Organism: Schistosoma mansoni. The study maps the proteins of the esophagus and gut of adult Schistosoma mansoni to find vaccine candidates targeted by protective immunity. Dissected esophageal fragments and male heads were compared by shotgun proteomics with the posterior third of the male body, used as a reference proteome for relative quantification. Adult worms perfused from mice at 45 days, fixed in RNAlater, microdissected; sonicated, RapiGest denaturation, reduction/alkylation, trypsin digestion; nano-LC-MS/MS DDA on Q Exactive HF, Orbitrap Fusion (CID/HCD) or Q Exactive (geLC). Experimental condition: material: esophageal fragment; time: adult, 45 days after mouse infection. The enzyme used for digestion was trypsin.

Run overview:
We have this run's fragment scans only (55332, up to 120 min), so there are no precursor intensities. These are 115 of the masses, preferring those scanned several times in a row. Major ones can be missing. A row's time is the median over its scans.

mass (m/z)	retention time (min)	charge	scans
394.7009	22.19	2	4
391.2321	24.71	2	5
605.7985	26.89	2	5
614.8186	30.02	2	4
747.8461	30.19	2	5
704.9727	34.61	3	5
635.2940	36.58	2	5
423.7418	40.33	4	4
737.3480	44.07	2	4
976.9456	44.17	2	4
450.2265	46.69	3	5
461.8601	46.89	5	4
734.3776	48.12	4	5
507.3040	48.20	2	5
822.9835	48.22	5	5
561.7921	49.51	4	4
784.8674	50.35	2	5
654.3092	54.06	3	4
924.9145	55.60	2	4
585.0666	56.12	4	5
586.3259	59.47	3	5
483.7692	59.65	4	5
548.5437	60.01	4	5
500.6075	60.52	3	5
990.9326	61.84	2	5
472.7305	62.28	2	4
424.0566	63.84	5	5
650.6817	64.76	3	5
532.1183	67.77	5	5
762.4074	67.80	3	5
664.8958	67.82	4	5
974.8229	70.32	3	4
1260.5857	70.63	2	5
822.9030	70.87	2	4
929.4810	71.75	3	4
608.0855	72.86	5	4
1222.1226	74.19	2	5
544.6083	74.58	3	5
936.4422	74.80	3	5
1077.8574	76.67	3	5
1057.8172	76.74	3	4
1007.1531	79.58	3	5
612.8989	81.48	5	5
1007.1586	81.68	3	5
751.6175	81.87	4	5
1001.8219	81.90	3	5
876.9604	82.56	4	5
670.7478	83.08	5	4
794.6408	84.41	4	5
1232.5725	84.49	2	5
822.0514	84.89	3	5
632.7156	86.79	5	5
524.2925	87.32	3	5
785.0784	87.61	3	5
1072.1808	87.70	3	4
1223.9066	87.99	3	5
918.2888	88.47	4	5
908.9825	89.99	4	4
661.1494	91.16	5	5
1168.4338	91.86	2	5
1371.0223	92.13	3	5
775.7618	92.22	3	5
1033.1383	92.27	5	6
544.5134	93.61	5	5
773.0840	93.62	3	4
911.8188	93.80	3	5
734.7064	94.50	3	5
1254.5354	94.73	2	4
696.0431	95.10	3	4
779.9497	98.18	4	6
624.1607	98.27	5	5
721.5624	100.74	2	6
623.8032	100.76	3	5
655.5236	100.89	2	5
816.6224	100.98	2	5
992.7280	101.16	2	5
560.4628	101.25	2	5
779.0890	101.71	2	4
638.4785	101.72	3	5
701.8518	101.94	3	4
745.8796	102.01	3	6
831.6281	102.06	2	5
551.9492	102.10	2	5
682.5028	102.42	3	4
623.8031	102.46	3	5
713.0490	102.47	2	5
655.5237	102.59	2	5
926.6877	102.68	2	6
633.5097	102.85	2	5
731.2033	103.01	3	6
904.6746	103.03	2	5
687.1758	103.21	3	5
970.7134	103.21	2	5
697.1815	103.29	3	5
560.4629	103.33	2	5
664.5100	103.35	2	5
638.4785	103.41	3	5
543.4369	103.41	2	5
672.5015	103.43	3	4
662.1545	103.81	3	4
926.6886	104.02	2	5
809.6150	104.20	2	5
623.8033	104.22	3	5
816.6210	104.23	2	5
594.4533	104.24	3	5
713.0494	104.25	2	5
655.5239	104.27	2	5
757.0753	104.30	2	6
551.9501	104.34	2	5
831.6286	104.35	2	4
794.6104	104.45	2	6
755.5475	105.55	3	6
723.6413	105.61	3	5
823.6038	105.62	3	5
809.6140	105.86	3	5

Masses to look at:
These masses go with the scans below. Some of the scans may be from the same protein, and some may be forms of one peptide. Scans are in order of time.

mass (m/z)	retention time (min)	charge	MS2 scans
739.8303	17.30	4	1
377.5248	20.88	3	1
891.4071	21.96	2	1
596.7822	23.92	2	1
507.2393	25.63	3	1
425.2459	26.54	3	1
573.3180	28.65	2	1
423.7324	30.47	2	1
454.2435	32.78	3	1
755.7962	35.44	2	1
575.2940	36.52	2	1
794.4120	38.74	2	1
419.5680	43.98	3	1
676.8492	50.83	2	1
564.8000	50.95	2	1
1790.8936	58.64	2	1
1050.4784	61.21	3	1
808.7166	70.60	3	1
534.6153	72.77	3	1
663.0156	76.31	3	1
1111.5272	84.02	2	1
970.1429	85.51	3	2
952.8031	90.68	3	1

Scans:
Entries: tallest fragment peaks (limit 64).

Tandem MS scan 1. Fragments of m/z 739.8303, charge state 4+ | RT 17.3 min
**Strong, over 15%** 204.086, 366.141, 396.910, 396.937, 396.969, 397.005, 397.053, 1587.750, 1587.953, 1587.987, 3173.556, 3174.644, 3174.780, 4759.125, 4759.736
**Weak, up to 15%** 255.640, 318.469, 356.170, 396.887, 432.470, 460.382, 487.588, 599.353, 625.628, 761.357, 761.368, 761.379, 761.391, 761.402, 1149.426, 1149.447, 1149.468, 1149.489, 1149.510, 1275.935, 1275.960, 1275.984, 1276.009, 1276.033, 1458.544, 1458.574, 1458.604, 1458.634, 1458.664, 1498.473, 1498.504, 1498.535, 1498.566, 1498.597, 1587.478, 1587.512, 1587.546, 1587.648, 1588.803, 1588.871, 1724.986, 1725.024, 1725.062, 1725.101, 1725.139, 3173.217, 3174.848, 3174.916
Proposed peptide: unassigned

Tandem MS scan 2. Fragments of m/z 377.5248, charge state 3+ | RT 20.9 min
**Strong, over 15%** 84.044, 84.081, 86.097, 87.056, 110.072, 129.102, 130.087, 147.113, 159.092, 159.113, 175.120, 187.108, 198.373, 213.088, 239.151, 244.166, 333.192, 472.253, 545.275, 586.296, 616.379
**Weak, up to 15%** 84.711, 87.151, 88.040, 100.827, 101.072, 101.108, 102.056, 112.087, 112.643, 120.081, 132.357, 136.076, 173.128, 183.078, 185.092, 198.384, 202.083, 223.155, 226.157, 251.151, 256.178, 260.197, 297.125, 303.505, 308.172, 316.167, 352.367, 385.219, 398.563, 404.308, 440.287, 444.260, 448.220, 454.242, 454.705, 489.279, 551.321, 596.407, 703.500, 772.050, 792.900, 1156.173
Proposed peptide: VRESNPDWK (very high, 99%)
Peak annotations: {"immonium K-NH3": 84.081, "y2": 333.192, "y1-H2O": 129.102, "b5": 586.296, "b4": 472.253, "y4": 545.275, "immonium N": 87.056, "y1": 147.113, "y1-NH3": 130.087, "b2-NH3": 239.151, "immonium E-H2O": 84.044, "immonium W": 159.092, "b4-H2O": 454.242, "y3": 448.220, "b2": 256.178, "immonium E": 102.056, "y2-NH3": 316.167, "a4": 444.260, "b3": 385.219, "immonium D": 88.040, "immonium R-NH3": 112.087, "immonium K": 101.108}

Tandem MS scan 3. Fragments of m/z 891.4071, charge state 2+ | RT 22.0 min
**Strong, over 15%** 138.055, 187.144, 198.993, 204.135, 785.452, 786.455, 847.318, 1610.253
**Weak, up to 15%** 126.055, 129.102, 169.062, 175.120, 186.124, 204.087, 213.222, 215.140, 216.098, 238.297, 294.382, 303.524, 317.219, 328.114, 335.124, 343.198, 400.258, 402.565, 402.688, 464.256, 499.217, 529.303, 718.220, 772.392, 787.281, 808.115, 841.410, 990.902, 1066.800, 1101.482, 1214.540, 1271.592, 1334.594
Proposed peptide: TLGKC(cam)WNC(cam)QWLC(cam)R (low, 40%)
Peak annotations: {"a2": 187.144, "b2": 215.140, "b10": 1334.594, "b4": 400.258, "y1": 175.120}

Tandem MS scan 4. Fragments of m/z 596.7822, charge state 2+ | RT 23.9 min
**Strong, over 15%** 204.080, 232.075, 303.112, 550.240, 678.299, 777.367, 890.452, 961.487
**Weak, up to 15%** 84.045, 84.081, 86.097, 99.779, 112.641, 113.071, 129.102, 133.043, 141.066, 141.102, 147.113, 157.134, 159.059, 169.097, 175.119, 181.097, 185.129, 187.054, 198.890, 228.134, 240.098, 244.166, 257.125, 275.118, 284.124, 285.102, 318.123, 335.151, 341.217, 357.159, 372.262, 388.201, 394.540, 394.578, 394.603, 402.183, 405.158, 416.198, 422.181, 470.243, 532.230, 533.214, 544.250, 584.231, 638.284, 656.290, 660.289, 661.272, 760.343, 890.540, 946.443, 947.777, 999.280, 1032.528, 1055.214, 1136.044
Proposed peptide: C(cam)AALVQQSC(cam)R (very high, 99%)
Peak annotations: {"y6": 777.367, "b3": 303.112, "y8": 961.487, "y5": 678.299, "y7": 890.452, "a2": 204.080, "b2": 232.075, "y4": 550.240, "y5-NH3": 661.272, "y9": 1032.528, "a1": 133.043, "immonium L/I": 86.097, "y1": 175.119, "y5-H2O": 660.289, "y3": 422.181, "b4": 416.198, "a4": 388.201, "b3-H2O": 285.102, "y6-NH3": 760.343, "int(AL)": 185.129, "int(AL-CO)": 157.134, "y4-NH3": 533.214, "int(QQ)": 257.125, "y2-NH3": 318.123, "y4-H2O": 532.230, "a3": 275.118, "y2": 335.151, "int(LVQ)": 341.217, "immonium Q-NH3": 84.045, "y3-NH3": 405.158, "int(VQ)": 228.134}

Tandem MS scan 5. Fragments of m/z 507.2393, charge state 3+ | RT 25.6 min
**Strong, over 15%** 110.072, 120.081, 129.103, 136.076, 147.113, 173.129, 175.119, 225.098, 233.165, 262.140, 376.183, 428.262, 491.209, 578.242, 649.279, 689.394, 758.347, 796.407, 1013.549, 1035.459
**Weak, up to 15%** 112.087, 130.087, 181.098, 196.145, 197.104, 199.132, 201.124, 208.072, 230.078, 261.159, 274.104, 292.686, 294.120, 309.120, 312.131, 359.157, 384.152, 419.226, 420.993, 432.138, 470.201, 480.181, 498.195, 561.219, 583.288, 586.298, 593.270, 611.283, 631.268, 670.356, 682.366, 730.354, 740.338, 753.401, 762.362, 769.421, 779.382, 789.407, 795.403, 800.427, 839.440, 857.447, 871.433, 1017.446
Proposed peptide: FISHSGELASDNDK (very high, 99%)
Peak annotations: {"immonium F": 120.081, "y5": 578.242, "int(IS-CO)": 173.129, "b7": 758.347, "y6": 649.279, "int(SH)": 225.098, "y1-H2O": 129.103, "a2": 233.165, "immonium H": 110.072, "y1": 147.113, "y3": 376.183, "y4": 491.209, "y2": 262.140, "y10": 1035.459, "int(IS)": 201.124, "b7-H2O": 740.338, "b8": 871.433, "y1-NH3": 130.087, "y3-NH3": 359.157, "y7": 762.362, "int(DN)": 230.078, "y10-H2O": 1017.446, "a7": 730.354, "int(SHS)": 312.131, "b2": 261.159, "int(SDND)": 432.138, "int(SHS-H2O)": 294.120, "int(SH-CO)": 197.104, "int(SGE)": 274.104, "y6-H2O": 631.268, "y5-NH3": 561.219}

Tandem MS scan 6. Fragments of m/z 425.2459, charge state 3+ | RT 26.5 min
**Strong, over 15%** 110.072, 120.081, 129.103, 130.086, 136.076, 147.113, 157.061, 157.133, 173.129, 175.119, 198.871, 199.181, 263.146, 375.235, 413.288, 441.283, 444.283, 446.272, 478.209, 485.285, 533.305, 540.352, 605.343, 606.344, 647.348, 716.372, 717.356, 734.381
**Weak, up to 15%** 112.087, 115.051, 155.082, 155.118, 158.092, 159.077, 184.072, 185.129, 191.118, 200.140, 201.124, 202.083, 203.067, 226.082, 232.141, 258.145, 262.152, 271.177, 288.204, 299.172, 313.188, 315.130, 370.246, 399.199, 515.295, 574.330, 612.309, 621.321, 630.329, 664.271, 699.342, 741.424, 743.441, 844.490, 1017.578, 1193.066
Proposed peptide: KLAGAVSNSASIR (very high, 99%)
Peak annotations: {"y3": 375.235, "y5": 533.305, "b5": 441.283, "y4": 446.272, "y1": 175.119, "b6": 540.352, "int(LA-CO)": 157.133, "y7": 734.381, "y7-NH3": 717.356, "a5": 413.288, "y6": 647.348, "int(SI-CO)": 173.129, "y7-H2O": 716.372, "int(LAGA)": 313.188, "int(LA)": 185.129, "y2": 288.204, "int(SA)": 159.077, "int(AGAV)": 299.172, "y1-NH3": 158.092, "immonium R-NH3": 112.087, "b8": 741.424, "int(SN)": 202.083, "y5-H2O": 515.295, "int(AVS)": 258.145, "int(SN-H2O)": 184.072, "int(SI)": 201.124, "y2-NH3": 271.177, "b4": 370.246}

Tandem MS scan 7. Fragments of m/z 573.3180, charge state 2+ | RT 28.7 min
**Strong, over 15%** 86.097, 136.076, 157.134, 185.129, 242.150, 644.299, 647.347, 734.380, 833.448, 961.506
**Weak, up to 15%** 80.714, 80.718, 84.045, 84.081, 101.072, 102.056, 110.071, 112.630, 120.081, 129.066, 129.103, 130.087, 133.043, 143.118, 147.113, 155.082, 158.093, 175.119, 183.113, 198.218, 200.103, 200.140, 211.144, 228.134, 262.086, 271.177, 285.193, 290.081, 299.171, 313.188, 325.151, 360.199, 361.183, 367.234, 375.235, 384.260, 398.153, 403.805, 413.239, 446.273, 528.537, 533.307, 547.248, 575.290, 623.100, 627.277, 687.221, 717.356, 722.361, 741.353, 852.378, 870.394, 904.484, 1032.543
Against scan 6, this peptide measures about 128.09 Da lighter. Shared peaks include that scan's y1, y3, y4, y5, y6 and y7. Moved by the same mass: scan 6's b4 to 242.150 (b3 here), b5 to 313.188 (b4 here).
Proposed peptide: LAGAVSNSASIR (very high, 99%)
Peak annotations: {"y7": 734.380, "y10": 961.506, "immonium L/I": 86.097, "y8": 833.448, "a2": 157.134, "b3": 242.150, "b2": 185.129, "y6": 647.347, "y1": 175.119, "a4": 285.193, "b4": 313.188, "y11": 1032.543, "int(AGA)": 200.103, "y2-NH3": 271.177, "y5": 533.307, "int(AG-CO)": 101.072, "y9": 904.484, "y4": 446.273, "y1-NH3": 158.093, "y3": 375.235, "int(GAV)": 228.134, "y7-NH3": 717.356, "int(AG)": 129.066, "int(AGAV)": 299.171}
Probable second peptide in the scan: C(cam)EMEHYEPPADEGR, 3+, precursor 573.90. Ions: b2 290.081, y3 361.183, y5 547.248, y6 644.299, b5 687.221, y7 741.353, y8 870.394

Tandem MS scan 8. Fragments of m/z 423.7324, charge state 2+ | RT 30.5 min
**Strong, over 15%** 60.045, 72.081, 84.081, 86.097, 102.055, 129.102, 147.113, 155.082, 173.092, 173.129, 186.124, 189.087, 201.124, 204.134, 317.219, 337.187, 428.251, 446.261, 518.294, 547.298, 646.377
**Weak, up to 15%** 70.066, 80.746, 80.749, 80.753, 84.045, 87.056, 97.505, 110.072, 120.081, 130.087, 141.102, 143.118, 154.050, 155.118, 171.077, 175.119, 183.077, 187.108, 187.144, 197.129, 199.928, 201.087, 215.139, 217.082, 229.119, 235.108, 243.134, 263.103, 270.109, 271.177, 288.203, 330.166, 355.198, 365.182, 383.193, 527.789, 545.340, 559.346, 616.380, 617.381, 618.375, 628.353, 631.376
Proposed peptide: EASLELGK (very high, 99%)
Peak annotations: {"immonium L/I": 86.097, "y4": 446.261, "y2": 204.134, "y3": 317.219, "y6": 646.377, "int(SL-CO)": 173.129, "y4-H2O": 428.251, "int(SL)": 201.124, "y1-H2O": 129.102, "immonium K-NH3": 84.081, "a2": 173.092, "a1": 102.055, "immonium S": 60.045, "y2-H2O": 186.124, "y1": 147.113, "b2-H2O": 183.077, "y5": 559.346, "int(SLE)": 330.166, "int(LE-CO)": 215.139, "immonium E-H2O": 84.045, "int(LE)": 243.134, "y1-NH3": 130.087, "b3-H2O": 270.109, "b4-H2O": 383.193, "y2-NH3": 187.108, "b2": 201.087}

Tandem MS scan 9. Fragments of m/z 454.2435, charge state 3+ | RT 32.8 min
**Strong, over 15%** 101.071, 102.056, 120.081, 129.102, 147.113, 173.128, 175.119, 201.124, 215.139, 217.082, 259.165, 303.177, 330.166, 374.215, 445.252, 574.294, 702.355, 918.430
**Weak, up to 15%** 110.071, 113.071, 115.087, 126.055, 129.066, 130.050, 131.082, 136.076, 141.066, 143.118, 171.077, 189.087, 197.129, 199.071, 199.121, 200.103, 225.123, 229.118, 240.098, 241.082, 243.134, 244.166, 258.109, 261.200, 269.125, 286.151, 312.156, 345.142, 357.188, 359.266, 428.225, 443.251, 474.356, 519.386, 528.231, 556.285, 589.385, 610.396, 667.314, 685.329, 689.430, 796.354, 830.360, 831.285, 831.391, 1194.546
Proposed peptide: none found

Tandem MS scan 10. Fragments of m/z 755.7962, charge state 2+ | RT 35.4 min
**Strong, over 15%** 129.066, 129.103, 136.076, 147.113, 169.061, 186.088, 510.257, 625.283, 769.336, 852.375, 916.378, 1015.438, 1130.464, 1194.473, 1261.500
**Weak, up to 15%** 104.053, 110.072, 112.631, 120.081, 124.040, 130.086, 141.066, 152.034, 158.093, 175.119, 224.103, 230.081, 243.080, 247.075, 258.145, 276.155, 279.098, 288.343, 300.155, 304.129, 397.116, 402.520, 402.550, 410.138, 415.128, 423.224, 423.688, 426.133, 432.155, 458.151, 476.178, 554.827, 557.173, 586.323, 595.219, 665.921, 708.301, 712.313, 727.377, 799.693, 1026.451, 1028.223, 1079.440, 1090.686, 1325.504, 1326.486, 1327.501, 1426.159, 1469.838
Proposed peptide: GQMDYM(ox)GSDSFEK (very high, 99%)
Peak annotations: {"b2": 186.088, "y7": 769.336, "b2-NH3": 169.061, "y9-CH4SO": 1015.438, "y10": 1194.473, "y8-CH4SO": 852.375, "y4": 510.257, "y11-CH4SO": 1261.500, "y8": 916.378, "immonium Y": 136.076, "y1": 147.113, "y10-CH4SO": 1130.464, "y1-H2O": 129.103, "y5": 625.283, "y1-NH3": 130.086, "y3": 423.224, "y2-H2O": 258.145, "y6": 712.313, "immonium M": 104.053, "int(MD)": 247.075, "y9": 1079.440, "y11": 1325.504, "immonium F": 120.081, "y2": 276.155, "b4": 432.155, "int(MDY)": 410.138, "a2": 158.093, "int(DYM(ox))": 426.133, "b4-NH3": 415.128, "int(DY)": 279.098, "int(MDYM(ox))": 557.173, "b5": 595.219}

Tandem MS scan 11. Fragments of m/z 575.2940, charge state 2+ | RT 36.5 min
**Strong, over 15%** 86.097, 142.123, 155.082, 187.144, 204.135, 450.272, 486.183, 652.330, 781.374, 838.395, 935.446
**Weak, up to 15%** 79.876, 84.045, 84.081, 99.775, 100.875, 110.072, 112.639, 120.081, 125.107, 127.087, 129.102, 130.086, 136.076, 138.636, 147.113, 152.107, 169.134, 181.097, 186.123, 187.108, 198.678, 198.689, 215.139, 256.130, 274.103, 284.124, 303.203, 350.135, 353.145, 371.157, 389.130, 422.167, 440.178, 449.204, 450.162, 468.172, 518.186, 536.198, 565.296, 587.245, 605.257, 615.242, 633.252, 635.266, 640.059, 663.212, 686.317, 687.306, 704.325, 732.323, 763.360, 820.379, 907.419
Proposed peptide: LTPGESDFVGK (very high, 99%)
Peak annotations: {"y8": 838.395, "y9": 935.446, "immonium L/I": 86.097, "a2": 187.144, "y2": 204.135, "y7": 781.374, "y6": 652.330, "int(PGESD)": 486.183, "int(PG)": 155.082, "y4": 450.272, "b2": 215.139, "y1-H2O": 129.102, "int(PGESDF)": 633.252, "int(PGE)": 284.124, "immonium K-NH3": 84.081, "y3": 303.203, "y1": 147.113, "y2-H2O": 186.123, "int(PG-CO)": 127.087, "immonium F": 120.081, "y1-NH3": 130.086, "int(PGES)": 371.157, "int(SDF)": 350.135, "y5": 565.296, "y8-H2O": 820.379, "int(TPG)": 256.130, "y2-NH3": 187.108, "int(GESD)": 389.130, "y7-H2O": 763.360, "int(SDFV)": 449.204, "int(GES)": 274.103, "immonium E-H2O": 84.045}

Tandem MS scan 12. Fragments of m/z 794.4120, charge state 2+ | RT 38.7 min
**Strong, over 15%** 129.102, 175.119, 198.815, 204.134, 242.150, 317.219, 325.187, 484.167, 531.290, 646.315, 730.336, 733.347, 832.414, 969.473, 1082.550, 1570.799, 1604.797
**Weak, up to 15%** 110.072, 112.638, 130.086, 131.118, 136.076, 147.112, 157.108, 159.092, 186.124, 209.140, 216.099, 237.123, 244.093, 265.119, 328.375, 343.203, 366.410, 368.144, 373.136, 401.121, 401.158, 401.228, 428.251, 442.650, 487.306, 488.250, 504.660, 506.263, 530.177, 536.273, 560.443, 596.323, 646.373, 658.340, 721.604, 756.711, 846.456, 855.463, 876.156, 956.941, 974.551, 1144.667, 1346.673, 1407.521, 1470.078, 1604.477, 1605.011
Relative to scan 8, this peptide measures about 741.36 Da heavier. Shared peaks include that scan's y1, y2, y3 and y6.
Proposed peptide: QDEAGIKEASLELGK (high, 90%)
Peak annotations: {"y1-H2O": 129.102, "y3": 317.219, "y2": 204.134, "b5-NH3": 484.167, "y9": 974.551, "y8": 846.456, "y11": 1144.667, "y1": 147.112, "b3": 373.136, "y6": 646.373, "y1-NH3": 130.086, "b2": 244.093, "y4-H2O": 428.251, "a2": 216.099, "y2-H2O": 186.124}

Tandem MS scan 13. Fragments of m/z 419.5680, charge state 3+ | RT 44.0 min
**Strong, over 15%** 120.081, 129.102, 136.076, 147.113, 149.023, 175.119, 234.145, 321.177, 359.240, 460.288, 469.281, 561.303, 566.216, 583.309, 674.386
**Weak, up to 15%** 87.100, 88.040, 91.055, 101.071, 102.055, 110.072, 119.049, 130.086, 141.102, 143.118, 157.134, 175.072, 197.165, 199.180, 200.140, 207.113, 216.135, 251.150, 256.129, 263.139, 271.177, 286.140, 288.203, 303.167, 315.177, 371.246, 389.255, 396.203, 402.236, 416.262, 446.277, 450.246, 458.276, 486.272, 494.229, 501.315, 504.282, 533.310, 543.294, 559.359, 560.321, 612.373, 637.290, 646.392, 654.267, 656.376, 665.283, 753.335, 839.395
Proposed peptide: KFLDGIYVSSK (very high, 99%)
Peak annotations: {"immonium Y": 136.076, "y3": 321.177, "y5": 583.309, "y1-H2O": 129.102, "b5": 561.303, "y2": 234.145, "y1": 147.113, "b6": 674.386, "immonium F": 120.081, "b3": 389.255, "y1-NH3": 130.086, "b5-H2O": 543.294, "b3-H2O": 371.246, "a6": 646.392, "int(YV)": 263.139, "int(LDG)": 286.140, "y2-H2O": 216.135, "b4": 504.282, "y3-H2O": 303.167, "b6-H2O": 656.376, "a5": 533.310, "y4-H2O": 402.236, "b4-H2O": 486.272, "int(SS)": 175.072, "immonium D": 88.040}

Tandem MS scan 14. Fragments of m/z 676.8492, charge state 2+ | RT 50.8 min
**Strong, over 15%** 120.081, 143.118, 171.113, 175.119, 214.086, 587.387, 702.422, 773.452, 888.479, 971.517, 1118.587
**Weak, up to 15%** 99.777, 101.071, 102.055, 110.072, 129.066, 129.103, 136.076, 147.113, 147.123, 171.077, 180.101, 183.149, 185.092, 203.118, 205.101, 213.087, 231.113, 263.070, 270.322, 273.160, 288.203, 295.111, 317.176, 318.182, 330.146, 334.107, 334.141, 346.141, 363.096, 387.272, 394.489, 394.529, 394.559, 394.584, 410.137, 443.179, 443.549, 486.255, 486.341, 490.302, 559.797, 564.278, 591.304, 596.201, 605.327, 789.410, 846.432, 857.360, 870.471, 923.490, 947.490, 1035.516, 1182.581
Proposed peptide: AVFM(ox)DADTVVLR (very high, 99%)
Peak annotations: {"y8": 888.479, "immonium F": 120.081, "y7": 773.452, "y9-CH4SO": 971.517, "y5": 587.387, "y10-CH4SO": 1118.587, "y6": 702.422, "a2": 143.118, "b2": 171.113, "y1": 175.119, "int(FM(ox))": 295.111, "int(FM(ox)D)": 410.137, "y9": 1035.516, "y10": 1182.581, "y2": 288.203, "y4": 486.341, "y3": 387.272, "b3": 318.182, "int(M(ox)D)": 263.070, "y8-H2O": 870.471, "int(M(ox)DA)": 334.107}

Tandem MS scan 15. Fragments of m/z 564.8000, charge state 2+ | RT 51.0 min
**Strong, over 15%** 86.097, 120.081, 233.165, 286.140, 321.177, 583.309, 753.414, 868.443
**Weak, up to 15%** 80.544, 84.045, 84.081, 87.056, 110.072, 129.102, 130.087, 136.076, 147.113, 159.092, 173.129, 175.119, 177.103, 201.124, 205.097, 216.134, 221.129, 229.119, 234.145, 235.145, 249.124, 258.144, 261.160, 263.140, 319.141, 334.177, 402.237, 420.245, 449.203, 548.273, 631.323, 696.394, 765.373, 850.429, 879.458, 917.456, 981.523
Compared with scan 13, the neutral mass is about 128.10 Da lighter. Shared peaks include that scan's y1, y2, y3 and y5. Moved by the same mass: that scan's b3 to 261.160 (b2 here).
Proposed peptide: FLDGIYVSSK (very high, 99%)
Peak annotations: {"immonium F": 120.081, "immonium L/I": 86.097, "a2": 233.165, "y8": 868.443, "y3": 321.177, "int(LDG)": 286.140, "y7": 753.414, "y5": 583.309, "y4": 420.245, "y1-H2O": 129.102, "immonium Y": 136.076, "y9": 981.523, "int(DGIY)": 449.203, "b2": 261.160, "immonium K-NH3": 84.081, "y2": 234.145, "y1": 147.113, "int(GIY)": 334.177, "y8-H2O": 850.429, "y1-NH3": 130.087, "y6": 696.394, "int(YV-CO)": 235.145, "int(YV)": 263.140, "int(LD)": 229.119, "int(LD-CO)": 201.124, "y2-H2O": 216.134, "y4-H2O": 402.237}

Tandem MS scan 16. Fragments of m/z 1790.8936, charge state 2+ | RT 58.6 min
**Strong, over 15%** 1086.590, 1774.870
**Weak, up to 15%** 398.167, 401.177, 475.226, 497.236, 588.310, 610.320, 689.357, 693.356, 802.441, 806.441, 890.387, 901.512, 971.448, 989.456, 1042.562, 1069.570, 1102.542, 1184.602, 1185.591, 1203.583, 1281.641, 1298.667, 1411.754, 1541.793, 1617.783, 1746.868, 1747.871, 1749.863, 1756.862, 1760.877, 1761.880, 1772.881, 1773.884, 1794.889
Proposed peptide: none found

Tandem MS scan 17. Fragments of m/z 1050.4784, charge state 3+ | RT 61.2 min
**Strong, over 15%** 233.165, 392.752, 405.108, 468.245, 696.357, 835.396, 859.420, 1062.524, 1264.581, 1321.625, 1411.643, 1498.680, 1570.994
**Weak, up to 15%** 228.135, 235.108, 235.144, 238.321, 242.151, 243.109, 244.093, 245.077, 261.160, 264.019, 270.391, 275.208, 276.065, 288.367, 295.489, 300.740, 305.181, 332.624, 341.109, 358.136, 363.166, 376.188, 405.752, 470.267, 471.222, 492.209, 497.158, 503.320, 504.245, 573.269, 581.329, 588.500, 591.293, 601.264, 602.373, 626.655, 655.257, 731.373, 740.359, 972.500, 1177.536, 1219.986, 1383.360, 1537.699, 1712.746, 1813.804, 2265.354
Proposed peptide: FLDQNIGSFAENTDVSFSDVQGC(cam)DEVKK (high, 90%)
Peak annotations: {"y13": 1498.680, "a2": 233.165, "y11": 1264.581, "y7": 835.396, "int(C(cam)DE)": 405.108, "y12": 1411.643, "y9": 1062.524, "int(C(cam)D)": 276.065, "y10": 1177.536, "b2": 261.160, "y2": 275.208, "int(DQN)": 358.136, "y15": 1712.746, "y16": 1813.804, "b5-NH3": 601.264, "int(DQ)": 244.093, "y4": 503.320, "b3": 376.188, "b6": 731.373, "int(LDQN)": 471.222, "b4": 504.245, "int(DE)": 245.077, "int(NI)": 228.135, "int(GSFA)": 363.166, "int(QN)": 243.109, "int(SF)": 235.108}

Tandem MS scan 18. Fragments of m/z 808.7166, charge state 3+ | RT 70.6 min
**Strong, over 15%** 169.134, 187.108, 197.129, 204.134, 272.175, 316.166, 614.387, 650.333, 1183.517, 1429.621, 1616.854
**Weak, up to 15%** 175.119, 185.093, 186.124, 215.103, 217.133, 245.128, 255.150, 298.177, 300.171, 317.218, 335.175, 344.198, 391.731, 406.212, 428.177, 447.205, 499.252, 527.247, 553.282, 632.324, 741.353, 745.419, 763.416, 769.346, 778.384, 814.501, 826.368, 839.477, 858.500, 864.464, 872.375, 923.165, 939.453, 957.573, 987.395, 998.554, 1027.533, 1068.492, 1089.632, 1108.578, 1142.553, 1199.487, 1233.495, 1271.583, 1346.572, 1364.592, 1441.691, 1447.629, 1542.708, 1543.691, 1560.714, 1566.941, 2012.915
Proposed peptide: DVPVFQC(cam)HGLEDYTIPFAMGK (very high, 99%)
Peak annotations: {"y6": 650.333, "a2": 187.108, "int(PFA)": 316.166, "y2": 204.134, "y3": 335.175, "y4": 406.212, "y7": 763.416, "y8": 864.464, "y5": 553.282, "int(PFAM)": 447.205, "y9": 1027.533, "b2": 215.103, "y2-H2O": 186.124, "y10": 1142.553, "y13": 1441.691, "int(PVF)": 344.198, "int(PVFQC(cam)H)": 769.346}

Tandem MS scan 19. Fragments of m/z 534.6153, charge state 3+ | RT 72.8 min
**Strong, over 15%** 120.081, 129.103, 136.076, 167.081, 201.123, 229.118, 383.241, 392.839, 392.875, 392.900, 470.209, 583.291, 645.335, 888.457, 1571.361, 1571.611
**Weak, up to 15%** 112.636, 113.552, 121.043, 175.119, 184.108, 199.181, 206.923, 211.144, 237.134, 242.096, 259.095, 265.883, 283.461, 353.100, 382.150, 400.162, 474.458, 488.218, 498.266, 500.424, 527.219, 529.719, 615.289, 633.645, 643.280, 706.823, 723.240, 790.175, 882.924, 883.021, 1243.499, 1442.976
Proposed peptide: QMLDIIGSVFDHVK (high, 90%)
Peak annotations: {"y8": 888.457, "immonium F": 120.081, "y1-H2O": 129.103, "b4-H2O": 470.209, "y5": 645.335, "b5-H2O": 583.291, "y3": 383.241, "int(FDH)": 400.162, "y4": 498.266, "b4": 488.218, "b2-H2O": 242.096}

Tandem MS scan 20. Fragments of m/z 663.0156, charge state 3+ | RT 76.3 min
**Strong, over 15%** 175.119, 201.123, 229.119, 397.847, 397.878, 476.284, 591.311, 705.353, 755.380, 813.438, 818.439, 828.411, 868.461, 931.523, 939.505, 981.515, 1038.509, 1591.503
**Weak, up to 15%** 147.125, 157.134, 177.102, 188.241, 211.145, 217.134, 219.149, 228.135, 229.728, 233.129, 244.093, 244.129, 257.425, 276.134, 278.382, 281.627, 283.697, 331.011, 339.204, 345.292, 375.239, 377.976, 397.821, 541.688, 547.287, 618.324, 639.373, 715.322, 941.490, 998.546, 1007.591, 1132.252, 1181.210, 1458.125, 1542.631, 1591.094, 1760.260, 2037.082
Proposed peptide: DLIDKEVDQLLNDSLTR (very high, 99%)
Peak annotations: {"y6": 705.353, "y7": 818.439, "a2": 201.123, "y4": 476.284, "y5": 591.311, "y8": 931.523, "y1": 175.119, "b2": 229.119, "b9-H2O": 1038.509, "b7": 813.438, "int(DQ)": 244.093, "int(LN)": 228.135, "int(DK)": 244.129}

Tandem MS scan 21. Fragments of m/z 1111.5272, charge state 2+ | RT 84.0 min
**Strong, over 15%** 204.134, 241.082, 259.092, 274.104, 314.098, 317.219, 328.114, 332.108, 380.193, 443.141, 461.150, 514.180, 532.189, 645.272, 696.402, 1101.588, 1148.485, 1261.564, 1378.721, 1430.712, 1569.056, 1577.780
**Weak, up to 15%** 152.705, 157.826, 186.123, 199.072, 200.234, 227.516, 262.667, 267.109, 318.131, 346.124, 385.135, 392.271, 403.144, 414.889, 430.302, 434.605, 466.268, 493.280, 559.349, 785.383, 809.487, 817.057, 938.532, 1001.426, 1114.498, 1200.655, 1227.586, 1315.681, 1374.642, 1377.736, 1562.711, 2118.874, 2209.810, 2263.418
Proposed peptide: (ac)-SESDALFDDVYELHEIIGK (very high, 99%)
Peak annotations: {"b5": 532.189, "y13": 1577.780, "b4": 461.150, "b4-H2O": 443.141, "b2-H2O": 241.082, "y2": 204.134, "y12": 1430.712, "y6": 696.402, "int(ESD-H2O)": 314.098, "b3-H2O": 328.114, "int(ELH)": 380.193, "y9": 1101.588, "int(SDA)": 274.104, "b2": 259.092, "y3": 317.219, "b6": 645.272, "int(ESD)": 332.108, "b5-H2O": 514.180, "y10": 1200.655, "y11": 1315.681, "y4": 430.302, "y7": 809.487, "y5": 559.349, "b3": 346.124, "y8": 938.532, "y2-H2O": 186.123, "int(ESDA)": 403.144, "int(HE)": 267.109, "a3": 318.131}

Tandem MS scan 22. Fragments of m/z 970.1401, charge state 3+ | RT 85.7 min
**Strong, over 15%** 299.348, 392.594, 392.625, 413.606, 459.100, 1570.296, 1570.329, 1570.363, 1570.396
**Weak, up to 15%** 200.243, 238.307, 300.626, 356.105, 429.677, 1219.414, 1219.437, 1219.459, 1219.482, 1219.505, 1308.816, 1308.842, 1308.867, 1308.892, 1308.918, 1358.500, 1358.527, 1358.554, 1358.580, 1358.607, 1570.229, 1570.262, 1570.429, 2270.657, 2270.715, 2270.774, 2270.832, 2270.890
Proposed peptide: unknown

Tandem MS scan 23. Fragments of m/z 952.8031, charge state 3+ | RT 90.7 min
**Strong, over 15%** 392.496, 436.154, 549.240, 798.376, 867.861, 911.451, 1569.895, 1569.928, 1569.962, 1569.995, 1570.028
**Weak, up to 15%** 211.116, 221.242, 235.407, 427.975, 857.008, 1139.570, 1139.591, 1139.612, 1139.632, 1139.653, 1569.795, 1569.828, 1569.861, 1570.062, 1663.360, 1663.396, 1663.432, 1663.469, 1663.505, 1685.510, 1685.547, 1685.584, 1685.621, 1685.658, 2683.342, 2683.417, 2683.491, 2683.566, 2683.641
Proposed peptide: (ac)-MDFILKPVISC(cam)AGDENLLPYFESR (low, 60%)
Peak annotations: {"y6": 798.376, "b3": 436.154, "b4": 549.240, "y7": 911.451, "y23": 2683.342}

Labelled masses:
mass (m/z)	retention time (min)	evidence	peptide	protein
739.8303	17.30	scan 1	unknown	-
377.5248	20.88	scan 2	VRESNPDWK	hmgb2
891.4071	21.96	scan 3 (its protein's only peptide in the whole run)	TLGKC(cam)WNC(cam)QWLC(cam)R (only a guess)	Signal peptide protein (A0A3Q0KM01), if the peptide is right (rests on one peptide)
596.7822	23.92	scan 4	C(cam)AALVQQSC(cam)R	Large ribosomal subunit protein uL6 (G4VG38)
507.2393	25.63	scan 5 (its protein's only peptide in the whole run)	FISHSGELASDNDK	CSN8_PSD8_EIF3K domain-containing protein (G4VAX2) (rests on one peptide)
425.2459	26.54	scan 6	KLAGAVSNSASIR	hmgb2
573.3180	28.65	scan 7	LAGAVSNSASIR	hmgb2
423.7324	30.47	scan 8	EASLELGK	SmLPLH
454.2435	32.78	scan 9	unknown	-
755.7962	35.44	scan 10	GQMDYM(ox)GSDSFEK	glycogenin glucosyltransferase (A0A3Q0KC44)
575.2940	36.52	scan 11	LTPGESDFVGK	glycogenin glucosyltransferase (A0A3Q0KC44)
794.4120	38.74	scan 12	QDEAGIKEASLELGK	SmLPLH
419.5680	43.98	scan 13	KFLDGIYVSSK	Large ribosomal subunit protein uL6 (G4VG38)
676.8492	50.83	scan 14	AVFM(ox)DADTVVLR	glycogenin glucosyltransferase (A0A3Q0KC44)
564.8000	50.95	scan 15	FLDGIYVSSK	Large ribosomal subunit protein uL6 (G4VG38)
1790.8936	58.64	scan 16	unknown	-
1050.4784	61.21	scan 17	FLDQNIGSFAENTDVSFSDVQGC(cam)DEVKK	ATP-dependent zinc metalloprotease YME1 homolog (P46508)
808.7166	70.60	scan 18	DVPVFQC(cam)HGLEDYTIPFAMGK	SmLPLH
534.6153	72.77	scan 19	QMLDIIGSVFDHVK	glycogenin glucosyltransferase (A0A3Q0KC44)
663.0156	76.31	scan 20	DLIDKEVDQLLNDSLTR	ATP-dependent zinc metalloprotease YME1 homolog (P46508)
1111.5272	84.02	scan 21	(ac)-SESDALFDDVYELHEIIGK	MAGUK homolog (A0A3Q0KLW0)
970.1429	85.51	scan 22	unknown	-
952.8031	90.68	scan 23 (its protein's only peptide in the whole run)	(ac)-MDFILKPVISC(cam)AGDENLLPYFESR (uncertain)	Trafficking protein particle complex subunit 10 (A0A5K4FB76), if the peptide is right (rests on one peptide)

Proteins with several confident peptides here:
- Scans 2, 6 and 7: 3 peptides of Putative high mobility group B2 protein (hmgb2, Q1JPR1). These scans cover residues 118-126 and 176-188 of its 226 residues.
- Scans 4, 13 and 15: 3 peptides of Large ribosomal subunit protein uL6 (G4VG38). These scans cover residues 153-162 and 170-180 of its 186 residues.
- Scans 8, 12 and 18: 3 peptides of palmitoyl-protein hydrolase (SmLPLH, O18501). These scans cover residues 93-107 and 173-193 of its 239 residues.
- Scans 10, 11, 14 and 19: 4 peptides of glycogenin glucosyltransferase (A0A3Q0KC44). These scans cover residues 45-58, 97-108, 258-268 and 297-309 of its 320 residues.
- Scans 17 and 20: 2 peptides of ATP-dependent zinc metalloprotease YME1 homolog (P46508). These scans cover residues 149-176 and 543-559 of its 662 residues.